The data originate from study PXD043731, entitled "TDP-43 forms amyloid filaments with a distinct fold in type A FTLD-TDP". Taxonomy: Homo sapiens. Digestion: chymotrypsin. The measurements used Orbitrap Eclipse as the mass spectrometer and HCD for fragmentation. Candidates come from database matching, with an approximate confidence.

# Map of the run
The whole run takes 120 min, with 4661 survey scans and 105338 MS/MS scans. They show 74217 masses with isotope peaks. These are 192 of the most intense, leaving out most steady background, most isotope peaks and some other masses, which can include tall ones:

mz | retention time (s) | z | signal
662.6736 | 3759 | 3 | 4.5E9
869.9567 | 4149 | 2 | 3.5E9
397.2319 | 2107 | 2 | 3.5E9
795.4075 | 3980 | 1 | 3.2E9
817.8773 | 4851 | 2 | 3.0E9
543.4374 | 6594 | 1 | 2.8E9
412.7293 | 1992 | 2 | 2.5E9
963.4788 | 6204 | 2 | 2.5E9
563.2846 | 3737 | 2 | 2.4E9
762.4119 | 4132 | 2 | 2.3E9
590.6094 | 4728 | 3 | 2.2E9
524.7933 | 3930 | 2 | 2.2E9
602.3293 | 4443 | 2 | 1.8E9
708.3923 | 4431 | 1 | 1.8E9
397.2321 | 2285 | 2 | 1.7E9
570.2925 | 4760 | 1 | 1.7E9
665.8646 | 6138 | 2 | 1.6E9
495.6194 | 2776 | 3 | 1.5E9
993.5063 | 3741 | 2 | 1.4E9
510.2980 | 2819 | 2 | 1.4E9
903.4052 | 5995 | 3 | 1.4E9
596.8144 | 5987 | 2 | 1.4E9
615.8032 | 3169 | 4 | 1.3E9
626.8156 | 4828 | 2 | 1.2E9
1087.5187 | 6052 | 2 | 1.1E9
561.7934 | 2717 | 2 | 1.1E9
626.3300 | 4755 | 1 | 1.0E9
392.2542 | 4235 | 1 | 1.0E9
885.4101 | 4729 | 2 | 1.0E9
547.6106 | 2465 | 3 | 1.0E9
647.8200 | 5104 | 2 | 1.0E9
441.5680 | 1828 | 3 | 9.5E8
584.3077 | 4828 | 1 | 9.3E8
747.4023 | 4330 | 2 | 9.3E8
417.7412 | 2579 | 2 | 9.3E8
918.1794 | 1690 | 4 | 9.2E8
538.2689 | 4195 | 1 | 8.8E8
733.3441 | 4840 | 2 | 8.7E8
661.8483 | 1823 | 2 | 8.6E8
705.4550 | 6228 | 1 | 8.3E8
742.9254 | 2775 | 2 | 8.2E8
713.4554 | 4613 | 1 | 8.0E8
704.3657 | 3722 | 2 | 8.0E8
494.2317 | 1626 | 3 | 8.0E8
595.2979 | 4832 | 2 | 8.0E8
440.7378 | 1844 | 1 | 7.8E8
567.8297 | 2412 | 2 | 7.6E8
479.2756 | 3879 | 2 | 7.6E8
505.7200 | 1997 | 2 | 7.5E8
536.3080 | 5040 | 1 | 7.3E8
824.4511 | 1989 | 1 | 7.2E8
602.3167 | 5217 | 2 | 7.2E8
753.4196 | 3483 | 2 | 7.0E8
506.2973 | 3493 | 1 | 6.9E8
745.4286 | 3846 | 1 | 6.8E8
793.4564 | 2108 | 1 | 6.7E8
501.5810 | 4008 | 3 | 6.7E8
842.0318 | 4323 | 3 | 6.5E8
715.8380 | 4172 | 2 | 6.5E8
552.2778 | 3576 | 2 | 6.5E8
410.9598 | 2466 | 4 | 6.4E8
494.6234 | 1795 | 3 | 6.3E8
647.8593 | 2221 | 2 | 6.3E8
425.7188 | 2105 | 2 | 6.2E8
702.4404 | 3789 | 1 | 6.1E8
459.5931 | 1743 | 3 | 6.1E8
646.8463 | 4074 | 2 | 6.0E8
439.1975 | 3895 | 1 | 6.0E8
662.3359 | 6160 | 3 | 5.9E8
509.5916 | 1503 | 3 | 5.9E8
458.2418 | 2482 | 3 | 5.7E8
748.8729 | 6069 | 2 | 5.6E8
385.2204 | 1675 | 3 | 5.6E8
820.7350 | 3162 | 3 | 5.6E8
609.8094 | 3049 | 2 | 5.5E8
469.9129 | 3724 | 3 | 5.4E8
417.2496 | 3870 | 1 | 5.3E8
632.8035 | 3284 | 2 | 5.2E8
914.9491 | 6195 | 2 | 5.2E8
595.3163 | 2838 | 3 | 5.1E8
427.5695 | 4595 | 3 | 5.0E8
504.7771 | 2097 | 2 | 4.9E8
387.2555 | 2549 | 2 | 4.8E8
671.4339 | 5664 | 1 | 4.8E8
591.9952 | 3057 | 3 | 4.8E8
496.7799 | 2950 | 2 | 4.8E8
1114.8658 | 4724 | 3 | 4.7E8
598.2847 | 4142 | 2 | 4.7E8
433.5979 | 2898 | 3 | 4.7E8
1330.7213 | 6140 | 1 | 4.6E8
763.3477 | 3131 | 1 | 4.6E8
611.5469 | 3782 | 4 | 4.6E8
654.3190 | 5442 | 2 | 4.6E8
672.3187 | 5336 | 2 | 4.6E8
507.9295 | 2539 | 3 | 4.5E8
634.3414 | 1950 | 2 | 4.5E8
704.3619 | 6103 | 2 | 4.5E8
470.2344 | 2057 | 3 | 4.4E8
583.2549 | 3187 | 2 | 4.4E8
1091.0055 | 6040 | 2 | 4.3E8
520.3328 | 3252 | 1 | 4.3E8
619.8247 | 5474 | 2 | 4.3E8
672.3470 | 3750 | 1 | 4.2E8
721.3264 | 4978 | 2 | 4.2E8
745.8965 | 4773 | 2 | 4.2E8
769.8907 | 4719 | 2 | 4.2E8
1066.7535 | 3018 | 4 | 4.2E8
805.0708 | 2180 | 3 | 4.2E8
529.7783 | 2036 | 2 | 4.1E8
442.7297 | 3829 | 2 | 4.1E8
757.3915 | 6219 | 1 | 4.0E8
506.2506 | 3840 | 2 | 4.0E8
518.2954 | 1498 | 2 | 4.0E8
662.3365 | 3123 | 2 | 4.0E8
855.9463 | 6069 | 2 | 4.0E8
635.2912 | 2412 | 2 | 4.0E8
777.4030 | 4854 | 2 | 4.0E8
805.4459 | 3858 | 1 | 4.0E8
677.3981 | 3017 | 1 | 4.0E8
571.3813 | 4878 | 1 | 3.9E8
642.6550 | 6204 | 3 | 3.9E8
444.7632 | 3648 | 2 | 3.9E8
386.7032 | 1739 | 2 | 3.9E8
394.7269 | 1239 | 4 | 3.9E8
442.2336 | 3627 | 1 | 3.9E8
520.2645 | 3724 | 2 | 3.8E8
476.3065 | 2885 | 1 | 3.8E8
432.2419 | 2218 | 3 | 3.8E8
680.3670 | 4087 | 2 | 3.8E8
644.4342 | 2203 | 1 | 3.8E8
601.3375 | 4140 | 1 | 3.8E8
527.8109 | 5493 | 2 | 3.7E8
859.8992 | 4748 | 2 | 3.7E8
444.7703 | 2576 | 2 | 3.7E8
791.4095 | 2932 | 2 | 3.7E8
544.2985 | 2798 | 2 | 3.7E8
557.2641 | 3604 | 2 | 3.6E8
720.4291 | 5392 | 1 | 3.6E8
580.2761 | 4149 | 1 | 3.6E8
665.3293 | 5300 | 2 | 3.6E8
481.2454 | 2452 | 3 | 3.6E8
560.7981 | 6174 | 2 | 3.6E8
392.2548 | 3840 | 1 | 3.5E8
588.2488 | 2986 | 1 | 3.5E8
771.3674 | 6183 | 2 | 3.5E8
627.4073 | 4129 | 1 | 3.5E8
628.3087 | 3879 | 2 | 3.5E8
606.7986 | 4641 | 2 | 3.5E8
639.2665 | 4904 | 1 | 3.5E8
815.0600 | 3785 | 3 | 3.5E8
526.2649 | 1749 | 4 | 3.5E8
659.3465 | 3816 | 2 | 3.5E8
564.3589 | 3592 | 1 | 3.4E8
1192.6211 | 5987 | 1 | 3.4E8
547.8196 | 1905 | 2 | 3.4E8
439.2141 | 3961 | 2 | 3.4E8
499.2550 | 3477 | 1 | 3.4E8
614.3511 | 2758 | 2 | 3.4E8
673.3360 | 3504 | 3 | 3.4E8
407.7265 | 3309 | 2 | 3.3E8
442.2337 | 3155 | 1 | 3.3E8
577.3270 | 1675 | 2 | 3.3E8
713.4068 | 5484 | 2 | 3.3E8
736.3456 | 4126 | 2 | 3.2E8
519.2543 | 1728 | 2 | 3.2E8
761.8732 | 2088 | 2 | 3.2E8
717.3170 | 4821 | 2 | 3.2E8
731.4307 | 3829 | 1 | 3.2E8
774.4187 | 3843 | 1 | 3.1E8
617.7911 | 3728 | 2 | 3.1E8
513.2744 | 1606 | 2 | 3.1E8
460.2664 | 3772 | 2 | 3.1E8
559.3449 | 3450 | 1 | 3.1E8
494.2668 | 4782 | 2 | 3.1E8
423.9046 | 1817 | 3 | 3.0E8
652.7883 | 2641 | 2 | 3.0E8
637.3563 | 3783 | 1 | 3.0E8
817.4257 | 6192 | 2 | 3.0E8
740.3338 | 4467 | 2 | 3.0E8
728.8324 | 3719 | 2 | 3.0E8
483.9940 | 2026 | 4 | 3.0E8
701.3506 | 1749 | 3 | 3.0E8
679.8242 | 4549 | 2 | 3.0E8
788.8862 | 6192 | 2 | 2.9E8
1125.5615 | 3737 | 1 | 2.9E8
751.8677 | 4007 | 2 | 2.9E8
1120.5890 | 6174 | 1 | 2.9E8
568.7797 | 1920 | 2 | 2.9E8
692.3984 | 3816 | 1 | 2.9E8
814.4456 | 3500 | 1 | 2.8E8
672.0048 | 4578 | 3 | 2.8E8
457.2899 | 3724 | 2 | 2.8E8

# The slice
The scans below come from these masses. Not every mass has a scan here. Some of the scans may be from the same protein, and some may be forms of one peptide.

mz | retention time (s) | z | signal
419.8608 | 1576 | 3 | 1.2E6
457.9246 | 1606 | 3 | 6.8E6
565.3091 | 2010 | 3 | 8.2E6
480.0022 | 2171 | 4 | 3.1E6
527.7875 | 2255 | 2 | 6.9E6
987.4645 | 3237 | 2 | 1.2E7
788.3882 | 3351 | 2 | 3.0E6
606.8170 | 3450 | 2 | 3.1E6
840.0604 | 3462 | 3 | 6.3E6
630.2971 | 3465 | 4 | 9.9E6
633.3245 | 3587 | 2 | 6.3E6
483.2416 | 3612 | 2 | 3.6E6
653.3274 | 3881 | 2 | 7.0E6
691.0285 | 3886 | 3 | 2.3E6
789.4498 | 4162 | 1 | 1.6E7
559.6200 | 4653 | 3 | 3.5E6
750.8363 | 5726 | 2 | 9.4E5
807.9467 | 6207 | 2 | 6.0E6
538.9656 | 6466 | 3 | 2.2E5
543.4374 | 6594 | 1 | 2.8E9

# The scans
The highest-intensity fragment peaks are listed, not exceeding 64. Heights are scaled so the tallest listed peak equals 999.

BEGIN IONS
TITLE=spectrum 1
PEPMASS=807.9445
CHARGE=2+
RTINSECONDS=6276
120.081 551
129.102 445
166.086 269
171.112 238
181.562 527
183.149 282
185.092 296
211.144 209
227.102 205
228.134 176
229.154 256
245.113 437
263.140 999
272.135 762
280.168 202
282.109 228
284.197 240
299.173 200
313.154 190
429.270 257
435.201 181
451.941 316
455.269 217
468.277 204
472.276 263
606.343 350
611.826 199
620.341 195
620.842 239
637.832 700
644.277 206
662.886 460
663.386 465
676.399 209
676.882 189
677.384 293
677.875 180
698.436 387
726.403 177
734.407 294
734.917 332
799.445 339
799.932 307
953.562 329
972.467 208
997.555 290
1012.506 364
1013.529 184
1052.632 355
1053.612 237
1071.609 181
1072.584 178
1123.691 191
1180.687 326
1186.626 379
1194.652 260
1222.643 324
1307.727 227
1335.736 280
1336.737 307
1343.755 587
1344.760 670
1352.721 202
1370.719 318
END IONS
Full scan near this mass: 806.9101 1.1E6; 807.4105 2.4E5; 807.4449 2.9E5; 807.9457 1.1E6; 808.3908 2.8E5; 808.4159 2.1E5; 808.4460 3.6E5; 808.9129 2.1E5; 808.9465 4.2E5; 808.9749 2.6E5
First choice: RDYPPLRMPIIPF - 0.90
Source protein: Very-long-chain enoyl-CoA reductase (TECR, Q9NZ01)
Assigned peaks: 120.081 [Imm-F], 166.086 [y1], 263.140 [y2], 272.135 [b2], 435.201 [b3], 455.269 [int(MPII)], 611.826 [b10-NH3^2], 620.341 [b10^2], 620.842 [b10^2+i], 676.882 [b11^2], 677.384 [b11^2+i], 799.445 [p-NH3^2], 1012.506 [b8-NH3], 1180.687 [y10], 1222.643 [b10-NH3], 1335.736 [b11-NH3], 1336.737 [b11-NH3+i], 1343.755 [y11], 1344.760 [y11+i]

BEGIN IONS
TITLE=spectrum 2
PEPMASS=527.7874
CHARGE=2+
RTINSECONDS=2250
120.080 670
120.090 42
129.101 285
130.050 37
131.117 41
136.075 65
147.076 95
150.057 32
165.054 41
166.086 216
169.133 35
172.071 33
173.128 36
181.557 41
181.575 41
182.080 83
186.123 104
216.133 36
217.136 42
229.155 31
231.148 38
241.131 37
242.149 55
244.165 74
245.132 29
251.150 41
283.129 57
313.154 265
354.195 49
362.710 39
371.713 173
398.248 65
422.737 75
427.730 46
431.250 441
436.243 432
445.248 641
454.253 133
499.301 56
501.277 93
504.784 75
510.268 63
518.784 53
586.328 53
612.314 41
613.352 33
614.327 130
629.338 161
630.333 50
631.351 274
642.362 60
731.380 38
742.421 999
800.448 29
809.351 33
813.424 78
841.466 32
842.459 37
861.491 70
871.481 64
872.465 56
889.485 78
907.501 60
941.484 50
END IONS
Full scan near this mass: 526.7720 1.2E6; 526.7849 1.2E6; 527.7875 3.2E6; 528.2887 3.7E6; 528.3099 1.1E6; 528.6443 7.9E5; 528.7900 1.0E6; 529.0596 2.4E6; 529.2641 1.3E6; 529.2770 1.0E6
First choice: LQRESKFF - 0.90
Source protein: Ubiquitin thioesterase OTUB1 (OTUB1, Q96FW1)
Assigned peaks: 120.080 [Imm-F], 166.086 [y1], 216.133 [int(SK)], 242.149 [b2], 313.154 [y2], 362.710 [b6-H2O^2], 371.713 [b6^2], 398.248 [b3], 436.243 [b7-H2O^2], 445.248 [b7^2], 501.277 [int(RESK)], 510.268 [b4-NH3], 518.784 [p-H2O^2], 586.328 [a5], 614.327 [b5], 742.421 [b6], 813.424 [y6], 861.491 [a7], 871.481 [b7-H2O], 872.465 [b7-NH3], 889.485 [b7], 941.484 [y7]

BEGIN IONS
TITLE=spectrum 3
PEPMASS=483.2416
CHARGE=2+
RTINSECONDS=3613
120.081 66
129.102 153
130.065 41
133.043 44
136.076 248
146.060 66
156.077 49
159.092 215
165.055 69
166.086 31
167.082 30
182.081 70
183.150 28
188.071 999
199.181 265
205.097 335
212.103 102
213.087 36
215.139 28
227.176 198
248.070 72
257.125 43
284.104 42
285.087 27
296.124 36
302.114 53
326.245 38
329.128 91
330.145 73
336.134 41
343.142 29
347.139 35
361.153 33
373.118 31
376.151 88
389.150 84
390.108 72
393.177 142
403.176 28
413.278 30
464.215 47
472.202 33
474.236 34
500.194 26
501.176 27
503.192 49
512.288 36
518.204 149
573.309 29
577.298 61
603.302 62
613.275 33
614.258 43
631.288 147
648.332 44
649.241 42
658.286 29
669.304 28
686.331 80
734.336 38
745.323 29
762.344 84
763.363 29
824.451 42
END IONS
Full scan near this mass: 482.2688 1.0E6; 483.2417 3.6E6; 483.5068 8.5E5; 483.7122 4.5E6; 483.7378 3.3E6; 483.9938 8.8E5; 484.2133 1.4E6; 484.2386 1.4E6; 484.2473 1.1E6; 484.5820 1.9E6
First choice: LLVSC[Carbamidomethyl]PNY - 0.99
Source protein: Very-long-chain enoyl-CoA reductase (TECR, Q9NZ01)
Assigned peaks: 133.043 [Imm-C(cam)], 136.076 [Imm-Y], 182.081 [y1], 199.181 [a2], 227.176 [b2], 296.124 [y2], 326.245 [b3], 329.128 [int(VSC[Carbamidomethyl]-H2O)], 347.139 [int(VSC[Carbamidomethyl])], 376.151 [y3-NH3], 393.177 [y3], 413.278 [b4], 474.236 [p-H2O^2], 573.309 [b5]

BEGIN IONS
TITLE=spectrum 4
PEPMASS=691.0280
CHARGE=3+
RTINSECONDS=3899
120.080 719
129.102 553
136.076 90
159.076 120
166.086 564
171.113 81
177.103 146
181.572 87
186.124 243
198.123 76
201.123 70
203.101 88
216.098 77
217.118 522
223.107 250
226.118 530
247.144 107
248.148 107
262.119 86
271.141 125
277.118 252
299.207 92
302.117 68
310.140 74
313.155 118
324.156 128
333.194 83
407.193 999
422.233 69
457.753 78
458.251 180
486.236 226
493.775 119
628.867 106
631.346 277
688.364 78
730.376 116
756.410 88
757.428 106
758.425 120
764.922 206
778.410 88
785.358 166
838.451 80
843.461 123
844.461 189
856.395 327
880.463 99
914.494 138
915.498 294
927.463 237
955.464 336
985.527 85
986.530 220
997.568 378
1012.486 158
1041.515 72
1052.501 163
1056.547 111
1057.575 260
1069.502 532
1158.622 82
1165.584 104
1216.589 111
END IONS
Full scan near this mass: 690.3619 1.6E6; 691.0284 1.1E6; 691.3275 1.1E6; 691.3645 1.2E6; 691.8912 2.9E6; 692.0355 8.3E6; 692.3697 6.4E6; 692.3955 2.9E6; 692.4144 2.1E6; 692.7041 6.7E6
First choice: KAVSAKSKEDLVSQGFTEF - 0.90
Source protein: Ubiquitin thioesterase OTUB1 (OTUB1, Q96FW1)
Assigned peaks: 120.080 [Imm-F], 166.086 [y1], 277.118 [y2-H2O], 299.207 [b3], 628.867 [b12^2], 756.410 [b15-NH3^2], 764.922 [b15^2], 838.451 [b16^2], 880.463 [b17-NH3^2], 927.463 [y17-H2O^2]

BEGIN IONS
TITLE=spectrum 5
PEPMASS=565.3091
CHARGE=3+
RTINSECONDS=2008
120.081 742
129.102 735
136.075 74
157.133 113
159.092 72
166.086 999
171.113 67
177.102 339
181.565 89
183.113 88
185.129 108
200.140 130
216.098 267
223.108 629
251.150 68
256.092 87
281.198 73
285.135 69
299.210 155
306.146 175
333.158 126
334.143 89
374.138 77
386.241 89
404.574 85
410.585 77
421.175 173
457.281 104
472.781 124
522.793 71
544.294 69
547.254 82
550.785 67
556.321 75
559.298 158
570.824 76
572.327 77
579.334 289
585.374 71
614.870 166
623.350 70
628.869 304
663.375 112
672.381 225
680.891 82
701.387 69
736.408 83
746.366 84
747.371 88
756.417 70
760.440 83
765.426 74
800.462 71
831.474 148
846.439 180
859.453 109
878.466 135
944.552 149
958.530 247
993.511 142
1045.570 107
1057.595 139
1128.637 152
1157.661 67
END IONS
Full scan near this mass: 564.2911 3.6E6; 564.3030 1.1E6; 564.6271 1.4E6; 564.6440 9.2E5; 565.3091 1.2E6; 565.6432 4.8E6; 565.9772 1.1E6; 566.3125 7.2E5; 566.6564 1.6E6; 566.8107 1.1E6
Relative to scan 4, the neutral mass is about 377.16 Da lighter. Recurring here: scan 4's b3, b12^2 and y1.
First choice: KAVSAKSKEDLVSQGF - 0.99
Source protein: Ubiquitin thioesterase OTUB1 (OTUB1, Q96FW1)
Assigned peaks: 120.081 [Imm-F], 166.086 [y1], 171.113 [int(AV)], 183.113 [b2-NH3], 200.140 [b2], 216.098 [int(SQ)], 223.108 [y2], 281.198 [b3-H2O], 299.210 [b3], 333.158 [y3-H2O], 334.143 [y3-NH3], 386.241 [b4], 421.175 [y4-NH3], 457.281 [b5], 522.793 [b10^2], 559.298 [p-H2O^3], 570.824 [b11-NH3^2], 579.334 [b11^2], 585.374 [b6], 628.869 [b12^2], 663.375 [b13-H2O^2], 672.381 [b13^2], 736.408 [b14^2], 747.371 [y7-H2O], 756.417 [b15-NH3^2], 1157.661 [b11]

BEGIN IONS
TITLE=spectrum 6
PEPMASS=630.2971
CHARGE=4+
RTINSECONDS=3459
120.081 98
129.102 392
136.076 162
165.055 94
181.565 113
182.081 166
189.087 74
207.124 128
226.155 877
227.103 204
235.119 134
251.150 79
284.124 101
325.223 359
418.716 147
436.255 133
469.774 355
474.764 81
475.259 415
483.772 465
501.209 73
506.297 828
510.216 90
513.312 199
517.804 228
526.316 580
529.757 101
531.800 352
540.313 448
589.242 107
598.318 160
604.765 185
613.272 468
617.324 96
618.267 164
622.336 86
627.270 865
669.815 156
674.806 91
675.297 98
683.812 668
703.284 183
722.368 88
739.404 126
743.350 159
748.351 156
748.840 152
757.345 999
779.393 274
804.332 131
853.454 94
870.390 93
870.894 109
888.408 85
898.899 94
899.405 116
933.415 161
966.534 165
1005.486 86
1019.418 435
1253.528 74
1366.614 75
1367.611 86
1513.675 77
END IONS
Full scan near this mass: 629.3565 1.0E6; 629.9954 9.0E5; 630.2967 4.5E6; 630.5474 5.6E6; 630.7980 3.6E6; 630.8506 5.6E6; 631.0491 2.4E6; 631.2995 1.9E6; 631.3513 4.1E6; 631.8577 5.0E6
First choice: MDRGEGGTTNPHIFPEGSEPKVY - 0.99
Source protein: Ubiquitin thioesterase OTUB1 (OTUB1, Q96FW1)
Assigned peaks: 120.081 [Imm-F], 136.076 [Imm-Y], 182.081 [y1], 207.124 [int(PH-CO)], 226.155 [int(PK)], 227.103 [int(PE)], 235.119 [int(PH)], 251.150 [int(HI)], 284.124 [int(PEG)], 325.223 [int(PKV)], 501.209 [b10-H2O^2], 506.297 [y4], 510.216 [b10^2], 529.757 [y20^4], 589.242 [b5], 617.324 [y5-H2O], 618.267 [b12-H2O^2], 627.270 [b12^2], 674.806 [b13-H2O^2], 675.297 [b13-NH3^2], 683.812 [b13^2], 703.284 [b7], 722.368 [y6], 748.351 [b14-H2O^2], 748.840 [b14-NH3^2], 757.345 [b14^2], 779.393 [y7], 804.332 [b8], 870.390 [b16^2], 870.894 [b16^2+i], 898.899 [b17^2], 899.405 [b17^2+i], 933.415 [b18-H2O^2], 1005.486 [y9], 1019.418 [b10], 1253.528 [b12], 1366.614 [b13], 1367.611 [b13+i], 1513.675 [b14]

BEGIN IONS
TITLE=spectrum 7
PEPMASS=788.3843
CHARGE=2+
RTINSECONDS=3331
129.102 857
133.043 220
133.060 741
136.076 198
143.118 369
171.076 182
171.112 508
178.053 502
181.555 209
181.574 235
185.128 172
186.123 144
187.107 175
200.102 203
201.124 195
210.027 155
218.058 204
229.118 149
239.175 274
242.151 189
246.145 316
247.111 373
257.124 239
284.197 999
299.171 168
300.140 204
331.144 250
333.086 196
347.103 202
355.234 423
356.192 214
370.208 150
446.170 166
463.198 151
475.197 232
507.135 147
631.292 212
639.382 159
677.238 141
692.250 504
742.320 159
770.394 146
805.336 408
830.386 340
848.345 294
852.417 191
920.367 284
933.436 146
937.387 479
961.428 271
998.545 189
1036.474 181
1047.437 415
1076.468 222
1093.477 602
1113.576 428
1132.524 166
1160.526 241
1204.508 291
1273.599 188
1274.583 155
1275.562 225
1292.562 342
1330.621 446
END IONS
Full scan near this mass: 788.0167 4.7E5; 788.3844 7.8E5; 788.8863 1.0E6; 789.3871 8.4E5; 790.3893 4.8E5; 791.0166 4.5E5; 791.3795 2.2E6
First choice: GLIAQGVKC[Carbamidomethyl]ADC[Carbamidomethyl]GLN - 0.99
Source protein: N-chimaerin (CHN1, P15882)
Assigned peaks: 133.043 [Imm-C(cam)], 133.060 [y1], 143.118 [a2], 171.112 [b2], 185.128 [int(IA)], 200.102 [int(AQ)], 218.058 [int(C[Carbamidomethyl]G)], 229.118 [y2-NH3], 246.145 [y2], 257.124 [int(AQG)], 284.197 [b3], 331.144 [int(C[Carbamidomethyl]GL)], 333.086 [int(DC[Carbamidomethyl]G)], 347.103 [int(C[Carbamidomethyl]AD)], 355.234 [b4], 356.192 [int(AQGV)], 370.208 [int(IAQG)], 446.170 [y4-NH3], 463.198 [y4], 475.197 [int(KC[Carbamidomethyl]AD)], 507.135 [int(C[Carbamidomethyl]ADC[Carbamidomethyl])], 639.382 [b7], 920.367 [y8-NH3], 937.387 [y8], 998.545 [b10], 1093.477 [y10], 1113.576 [b11], 1204.508 [y11-NH3], 1273.599 [b12], 1275.562 [y12-NH3], 1292.562 [y12], 1330.621 [b13]

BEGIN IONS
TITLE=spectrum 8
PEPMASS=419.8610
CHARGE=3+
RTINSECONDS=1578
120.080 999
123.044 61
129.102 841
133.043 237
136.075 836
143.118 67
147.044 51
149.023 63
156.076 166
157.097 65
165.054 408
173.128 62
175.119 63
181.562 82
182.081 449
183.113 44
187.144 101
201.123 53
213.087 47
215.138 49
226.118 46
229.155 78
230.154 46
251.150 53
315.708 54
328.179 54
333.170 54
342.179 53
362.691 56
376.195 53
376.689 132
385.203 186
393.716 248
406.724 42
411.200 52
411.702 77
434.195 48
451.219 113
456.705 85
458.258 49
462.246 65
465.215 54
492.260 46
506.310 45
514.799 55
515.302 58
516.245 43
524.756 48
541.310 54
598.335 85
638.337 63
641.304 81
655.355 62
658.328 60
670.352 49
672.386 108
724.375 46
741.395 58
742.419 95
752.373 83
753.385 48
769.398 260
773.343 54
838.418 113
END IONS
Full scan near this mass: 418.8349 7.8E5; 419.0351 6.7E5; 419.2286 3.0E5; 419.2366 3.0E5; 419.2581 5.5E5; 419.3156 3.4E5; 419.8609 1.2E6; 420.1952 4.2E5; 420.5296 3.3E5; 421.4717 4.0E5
First choice: KTRPDGNC[Carbamidomethyl]FY - 0.99
Source protein: Ubiquitin thioesterase OTUB1 (OTUB1, Q96FW1)
Assigned peaks: 120.080 [Imm-F], 133.043 [Imm-C(cam)], 136.075 [Imm-Y], 182.081 [y1], 213.087 [int(PD)], 230.154 [b2], 328.179 [b6^2], 376.195 [b7-H2O^2], 376.689 [b7-NH3^2], 385.203 [b7^2], 456.705 [b8-NH3^2], 465.215 [b8^2], 598.335 [b5], 638.337 [b6-NH3], 655.355 [b6], 752.373 [b7-NH3], 769.398 [b7]

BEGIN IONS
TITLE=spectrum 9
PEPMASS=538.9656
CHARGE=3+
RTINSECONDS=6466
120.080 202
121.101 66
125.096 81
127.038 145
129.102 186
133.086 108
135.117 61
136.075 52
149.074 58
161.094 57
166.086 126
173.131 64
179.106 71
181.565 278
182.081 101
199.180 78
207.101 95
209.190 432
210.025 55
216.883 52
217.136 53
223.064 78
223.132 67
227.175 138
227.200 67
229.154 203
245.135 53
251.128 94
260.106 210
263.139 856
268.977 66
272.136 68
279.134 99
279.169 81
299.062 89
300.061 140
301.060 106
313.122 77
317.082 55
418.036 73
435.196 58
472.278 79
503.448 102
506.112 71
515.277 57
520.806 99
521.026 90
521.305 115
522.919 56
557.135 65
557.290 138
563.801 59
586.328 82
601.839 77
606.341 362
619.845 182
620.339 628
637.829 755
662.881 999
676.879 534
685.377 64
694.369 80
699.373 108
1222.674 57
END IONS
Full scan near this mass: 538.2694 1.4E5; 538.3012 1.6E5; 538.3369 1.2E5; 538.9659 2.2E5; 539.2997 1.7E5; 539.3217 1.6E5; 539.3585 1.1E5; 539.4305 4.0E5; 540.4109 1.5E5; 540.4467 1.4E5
Same neutral mass as scan 1, at another charge, but 3 min later. Recurring here: scan 1's b2, b3, b10^2, b11^2, y1 and y2.
First choice: RDYPPLRMPIIPF - 0.99
Source protein: Very-long-chain enoyl-CoA reductase (TECR, Q9NZ01)
Assigned peaks: 120.080 [Imm-F], 136.075 [Imm-Y], 166.086 [y1], 263.139 [y2], 272.136 [b2], 435.196 [b3], 515.277 [b8^2], 563.801 [b9^2], 620.339 [b10^2], 676.879 [b11^2]

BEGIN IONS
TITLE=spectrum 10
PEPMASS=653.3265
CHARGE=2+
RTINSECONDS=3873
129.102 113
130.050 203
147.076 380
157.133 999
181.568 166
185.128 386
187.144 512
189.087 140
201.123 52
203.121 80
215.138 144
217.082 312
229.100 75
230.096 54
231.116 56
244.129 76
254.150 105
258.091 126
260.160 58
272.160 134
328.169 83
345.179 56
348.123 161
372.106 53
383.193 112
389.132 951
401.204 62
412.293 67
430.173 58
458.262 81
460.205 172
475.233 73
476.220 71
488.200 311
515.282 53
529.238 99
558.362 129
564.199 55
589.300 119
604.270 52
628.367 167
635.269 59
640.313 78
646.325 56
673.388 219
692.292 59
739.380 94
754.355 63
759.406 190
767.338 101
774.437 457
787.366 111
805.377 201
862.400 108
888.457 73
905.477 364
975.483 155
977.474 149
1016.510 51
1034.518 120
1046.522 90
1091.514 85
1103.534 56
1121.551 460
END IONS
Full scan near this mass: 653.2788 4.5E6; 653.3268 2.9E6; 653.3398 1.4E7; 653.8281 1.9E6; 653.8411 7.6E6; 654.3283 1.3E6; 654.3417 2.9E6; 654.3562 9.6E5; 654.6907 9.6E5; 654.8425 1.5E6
First choice: TINPIYEHVGY - 0.80
Source protein: N-chimaerin (CHN1, P15882), if the peptide is right
Assigned peaks: 187.144 [a2], 215.138 [b2], 475.233 [y4], 604.270 [y5], 767.338 [y6], 862.400 [y7-H2O], 977.474 [y8], 1091.514 [y9]

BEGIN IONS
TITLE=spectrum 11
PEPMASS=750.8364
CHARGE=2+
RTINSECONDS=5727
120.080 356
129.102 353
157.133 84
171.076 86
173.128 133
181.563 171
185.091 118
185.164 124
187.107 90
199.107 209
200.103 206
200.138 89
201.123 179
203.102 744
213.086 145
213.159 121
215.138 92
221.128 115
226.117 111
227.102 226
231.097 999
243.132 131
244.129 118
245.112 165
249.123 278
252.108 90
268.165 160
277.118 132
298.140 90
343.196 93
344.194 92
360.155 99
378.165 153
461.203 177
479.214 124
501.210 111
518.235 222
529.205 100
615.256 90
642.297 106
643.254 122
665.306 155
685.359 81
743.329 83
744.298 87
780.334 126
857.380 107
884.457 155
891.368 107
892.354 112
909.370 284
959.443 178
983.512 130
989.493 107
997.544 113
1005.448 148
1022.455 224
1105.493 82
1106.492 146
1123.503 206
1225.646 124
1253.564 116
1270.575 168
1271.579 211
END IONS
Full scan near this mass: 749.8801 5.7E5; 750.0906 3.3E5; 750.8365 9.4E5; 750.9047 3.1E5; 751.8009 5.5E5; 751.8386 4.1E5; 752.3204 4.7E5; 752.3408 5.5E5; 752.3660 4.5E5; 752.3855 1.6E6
First choice: TEFTIEDFHNTF - 0.99
Source protein: Ubiquitin thioesterase OTUB1 (OTUB1, Q96FW1)
Assigned peaks: 120.080 [Imm-F], 203.102 [a2], 213.086 [b2-H2O], 215.138 [int(TI)], 231.097 [b2], 243.132 [int(IE)], 249.123 [y2-H2O], 252.108 [int(HN)], 277.118 [int(EF)], 360.155 [b3-H2O], 378.165 [b3], 461.203 [b4-H2O], 479.214 [b4], 501.210 [y4-NH3], 518.235 [y4], 529.205 [int(EDFH)], 665.306 [y5], 780.334 [y6], 891.368 [y7-H2O], 892.354 [y7-NH3], 909.370 [y7], 1022.455 [y8], 1105.493 [y9-H2O], 1123.503 [y9], 1270.575 [y10], 1271.579 [y10+i]

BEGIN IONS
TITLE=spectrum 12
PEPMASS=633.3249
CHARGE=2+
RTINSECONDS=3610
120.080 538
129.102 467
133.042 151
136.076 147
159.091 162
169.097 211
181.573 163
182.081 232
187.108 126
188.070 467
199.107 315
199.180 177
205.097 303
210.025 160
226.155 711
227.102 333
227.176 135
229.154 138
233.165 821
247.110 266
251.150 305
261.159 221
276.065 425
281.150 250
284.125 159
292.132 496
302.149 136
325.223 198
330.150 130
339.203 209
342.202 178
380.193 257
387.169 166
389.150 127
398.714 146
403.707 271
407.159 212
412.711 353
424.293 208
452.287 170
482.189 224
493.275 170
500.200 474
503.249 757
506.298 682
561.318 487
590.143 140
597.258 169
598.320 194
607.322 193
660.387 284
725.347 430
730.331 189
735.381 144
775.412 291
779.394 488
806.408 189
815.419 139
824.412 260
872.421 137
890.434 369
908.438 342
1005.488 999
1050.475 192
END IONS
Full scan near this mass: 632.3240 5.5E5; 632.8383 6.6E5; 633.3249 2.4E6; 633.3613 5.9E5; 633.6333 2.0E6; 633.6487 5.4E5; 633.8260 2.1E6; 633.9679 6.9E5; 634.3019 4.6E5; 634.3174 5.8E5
Against scan 6, the neutral mass is about 1252.52 Da lighter. Shared peaks include scan 6's y1, y4, y7 and y9. Moved by the same mass: scan 6's b14 to 261.159 (b2 here).
First choice: IFPEGSEPKVY - 0.99
Source protein: Ubiquitin thioesterase OTUB1 (OTUB1, Q96FW1)
Assigned peaks: 120.080 [Imm-F], 136.076 [Imm-Y], 182.081 [y1], 233.165 [a2], 261.159 [b2], 281.150 [y2], 284.125 [int(PEG)], 325.223 [int(PKV)], 500.200 [int(PEGSE)], 503.249 [y9^2], 506.298 [y4], 779.394 [y7], 890.434 [y8-H2O], 908.438 [y8], 1005.488 [y9]

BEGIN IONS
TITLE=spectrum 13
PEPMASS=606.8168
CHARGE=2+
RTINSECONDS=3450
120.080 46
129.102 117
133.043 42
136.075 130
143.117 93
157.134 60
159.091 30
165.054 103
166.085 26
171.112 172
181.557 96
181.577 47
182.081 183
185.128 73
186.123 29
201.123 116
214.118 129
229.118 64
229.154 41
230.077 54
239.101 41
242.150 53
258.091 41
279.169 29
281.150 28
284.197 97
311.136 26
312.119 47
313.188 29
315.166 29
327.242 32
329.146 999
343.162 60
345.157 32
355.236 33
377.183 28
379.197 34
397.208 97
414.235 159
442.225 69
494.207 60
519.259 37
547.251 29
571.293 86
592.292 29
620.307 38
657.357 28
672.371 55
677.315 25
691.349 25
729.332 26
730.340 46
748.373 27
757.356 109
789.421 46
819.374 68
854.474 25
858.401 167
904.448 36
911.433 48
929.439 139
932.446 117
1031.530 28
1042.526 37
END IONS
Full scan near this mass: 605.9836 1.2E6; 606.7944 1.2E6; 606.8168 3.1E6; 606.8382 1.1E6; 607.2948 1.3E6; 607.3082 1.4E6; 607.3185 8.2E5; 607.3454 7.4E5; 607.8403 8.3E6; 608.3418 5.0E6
First choice: VALATGEKGFGY - 0.99
Source protein: Peptidyl-prolyl cis-trans isomerase B (PPIB, P23284)
Assigned peaks: 120.080 [Imm-F], 136.075 [Imm-Y], 143.117 [a2], 171.112 [b2], 182.081 [y1], 239.101 [y2], 284.197 [b3], 315.166 [int(GEK)], 327.242 [a4], 355.236 [b4], 414.235 [b9^2], 571.293 [y5], 757.356 [y7], 858.401 [y8], 911.433 [y9-H2O], 929.439 [y9], 1042.526 [y10]

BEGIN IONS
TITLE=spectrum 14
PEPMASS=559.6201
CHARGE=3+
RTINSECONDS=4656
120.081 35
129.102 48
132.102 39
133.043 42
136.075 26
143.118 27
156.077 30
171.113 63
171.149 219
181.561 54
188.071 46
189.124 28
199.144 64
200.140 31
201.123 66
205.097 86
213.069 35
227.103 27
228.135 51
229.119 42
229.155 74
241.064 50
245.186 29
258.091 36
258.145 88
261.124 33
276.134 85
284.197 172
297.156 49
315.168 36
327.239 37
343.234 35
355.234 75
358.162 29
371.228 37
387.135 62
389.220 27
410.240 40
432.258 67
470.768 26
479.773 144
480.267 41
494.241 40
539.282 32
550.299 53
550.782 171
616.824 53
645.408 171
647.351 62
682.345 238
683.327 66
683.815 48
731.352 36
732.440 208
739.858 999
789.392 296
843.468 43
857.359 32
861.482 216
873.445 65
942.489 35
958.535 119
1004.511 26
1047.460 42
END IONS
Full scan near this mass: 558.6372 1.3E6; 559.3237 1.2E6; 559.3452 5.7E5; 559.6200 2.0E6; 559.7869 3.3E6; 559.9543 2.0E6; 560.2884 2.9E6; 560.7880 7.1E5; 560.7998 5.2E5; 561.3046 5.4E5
First choice: VVDMC[Carbamidomethyl]IREIESRGL - 0.99
Source protein: N-chimaerin (CHN1, P15882)
Assigned peaks: 132.102 [y1], 133.043 [Imm-C(cam)], 171.113 [y2-H2O], 171.149 [a2], 189.124 [y2], 199.144 [b2], 432.258 [y4], 480.267 [y8^2], 616.824 [y10^2], 682.345 [y11^2], 731.352 [y12-NH3^2], 739.858 [y12^2], 789.392 [y13^2]

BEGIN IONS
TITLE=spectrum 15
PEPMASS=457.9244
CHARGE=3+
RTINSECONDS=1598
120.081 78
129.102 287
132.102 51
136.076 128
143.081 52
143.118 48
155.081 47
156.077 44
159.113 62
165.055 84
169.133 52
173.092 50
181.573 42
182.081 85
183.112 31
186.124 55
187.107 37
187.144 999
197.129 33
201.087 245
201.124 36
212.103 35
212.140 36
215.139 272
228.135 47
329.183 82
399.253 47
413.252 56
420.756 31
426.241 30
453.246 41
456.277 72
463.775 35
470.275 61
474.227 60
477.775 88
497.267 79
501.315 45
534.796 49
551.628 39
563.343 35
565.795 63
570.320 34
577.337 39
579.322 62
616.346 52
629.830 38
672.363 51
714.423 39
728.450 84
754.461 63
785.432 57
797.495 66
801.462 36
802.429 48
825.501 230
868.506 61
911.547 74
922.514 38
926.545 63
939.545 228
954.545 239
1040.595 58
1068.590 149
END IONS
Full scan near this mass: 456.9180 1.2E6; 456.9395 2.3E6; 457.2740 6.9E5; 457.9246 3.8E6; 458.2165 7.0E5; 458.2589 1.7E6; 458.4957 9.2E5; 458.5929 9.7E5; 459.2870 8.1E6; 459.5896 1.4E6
First choice: LKAENTRLNAEL - 0.80
Source protein: Ankyrin repeat domain-containing protein 20B (ANKRD20A8P, Q5CZ79) (or a close relative), if the peptide is right
Assigned peaks: 132.102 [y1], 329.183 [b6^2], 463.775 [b8^2], 565.795 [y10^2], 926.545 [b8], 1040.595 [b9]

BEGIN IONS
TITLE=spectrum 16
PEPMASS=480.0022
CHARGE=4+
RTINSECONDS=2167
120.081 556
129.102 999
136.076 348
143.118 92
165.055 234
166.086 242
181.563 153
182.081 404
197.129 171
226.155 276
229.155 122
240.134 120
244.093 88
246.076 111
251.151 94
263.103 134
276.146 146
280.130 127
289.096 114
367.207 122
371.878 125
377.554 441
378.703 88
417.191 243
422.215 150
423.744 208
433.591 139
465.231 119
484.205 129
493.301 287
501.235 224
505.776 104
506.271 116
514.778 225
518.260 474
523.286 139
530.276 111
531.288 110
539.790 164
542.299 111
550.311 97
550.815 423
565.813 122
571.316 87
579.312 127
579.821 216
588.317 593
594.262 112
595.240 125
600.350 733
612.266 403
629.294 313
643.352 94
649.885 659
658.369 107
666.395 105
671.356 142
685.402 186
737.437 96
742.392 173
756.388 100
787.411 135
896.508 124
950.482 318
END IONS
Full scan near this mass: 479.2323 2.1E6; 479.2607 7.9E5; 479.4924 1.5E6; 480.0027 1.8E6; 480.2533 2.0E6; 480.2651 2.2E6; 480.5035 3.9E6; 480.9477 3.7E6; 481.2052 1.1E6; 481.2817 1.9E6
First choice: KENEQIPKYEKIHNF - 0.99
Source protein: N-chimaerin (CHN1, P15882)
Assigned peaks: 120.081 [Imm-F], 136.076 [Imm-Y], 166.086 [y1], 240.134 [b2-H2O], 263.103 [y2-NH3], 280.130 [y2], 417.191 [y3], 484.205 [b4-NH3], 501.235 [b4], 518.260 [int(PKYE)], 530.276 [y4], 531.288 [y8-NH3^2], 539.790 [y8^2], 579.312 [y9-H2O^2], 588.317 [y9^2], 612.266 [b5-NH3], 629.294 [b5], 658.369 [y5], 742.392 [b12-NH3^2], 787.411 [y6], 950.482 [y7]

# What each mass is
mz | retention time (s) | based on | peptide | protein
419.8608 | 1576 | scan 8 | KTRPDGNC[Carbamidomethyl]FY | OTUB1
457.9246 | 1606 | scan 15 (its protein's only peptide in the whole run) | LKAENTRLNAEL (uncertain) | ANKRD20A8P (or a close relative), if the peptide is right (rests on one peptide)
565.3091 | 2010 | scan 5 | KAVSAKSKEDLVSQGF | OTUB1
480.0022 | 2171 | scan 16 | KENEQIPKYEKIHNF | CHN1
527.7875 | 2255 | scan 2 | LQRESKFF | OTUB1
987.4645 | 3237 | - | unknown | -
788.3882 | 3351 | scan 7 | GLIAQGVKC[Carbamidomethyl]ADC[Carbamidomethyl]GLN | CHN1
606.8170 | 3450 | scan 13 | VALATGEKGFGY | PPIB
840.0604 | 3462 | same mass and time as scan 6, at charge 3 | MDRGEGGTTNPHIFPEGSEPKVY | OTUB1
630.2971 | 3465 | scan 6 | MDRGEGGTTNPHIFPEGSEPKVY | OTUB1
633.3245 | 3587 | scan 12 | IFPEGSEPKVY | OTUB1
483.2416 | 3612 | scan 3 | LLVSC[Carbamidomethyl]PNY | TECR
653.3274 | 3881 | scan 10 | TINPIYEHVGY (uncertain) | CHN1, if the peptide is right
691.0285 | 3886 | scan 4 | KAVSAKSKEDLVSQGFTEF | OTUB1
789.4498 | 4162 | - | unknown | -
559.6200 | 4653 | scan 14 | VVDMC[Carbamidomethyl]IREIESRGL | CHN1
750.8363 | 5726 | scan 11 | TEFTIEDFHNTF | OTUB1
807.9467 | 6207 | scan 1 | RDYPPLRMPIIPF | TECR
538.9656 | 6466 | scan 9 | RDYPPLRMPIIPF | TECR
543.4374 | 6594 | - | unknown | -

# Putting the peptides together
- Scans 1, 3 and 9: 2 peptides of Very-long-chain enoyl-CoA reductase (TECR, Q9NZ01). These scans cover residues 241-248 and 294-306 of its 308 residues.
- Scans 2, 4, 5, 6, 8, 11 and 12: 7 peptides of Ubiquitin thioesterase OTUB1 (OTUB1, Q96FW1). These scans cover residues 84-93, 115-142, 183-190 and 236-258 of its 271 residues.
- Scans 7, 14 and 16: 3 peptides of N-chimaerin (CHN1, P15882). These scans cover residues 194-208, 228-242 and 284-297 of its 459 residues. Scan 10 may belong here too.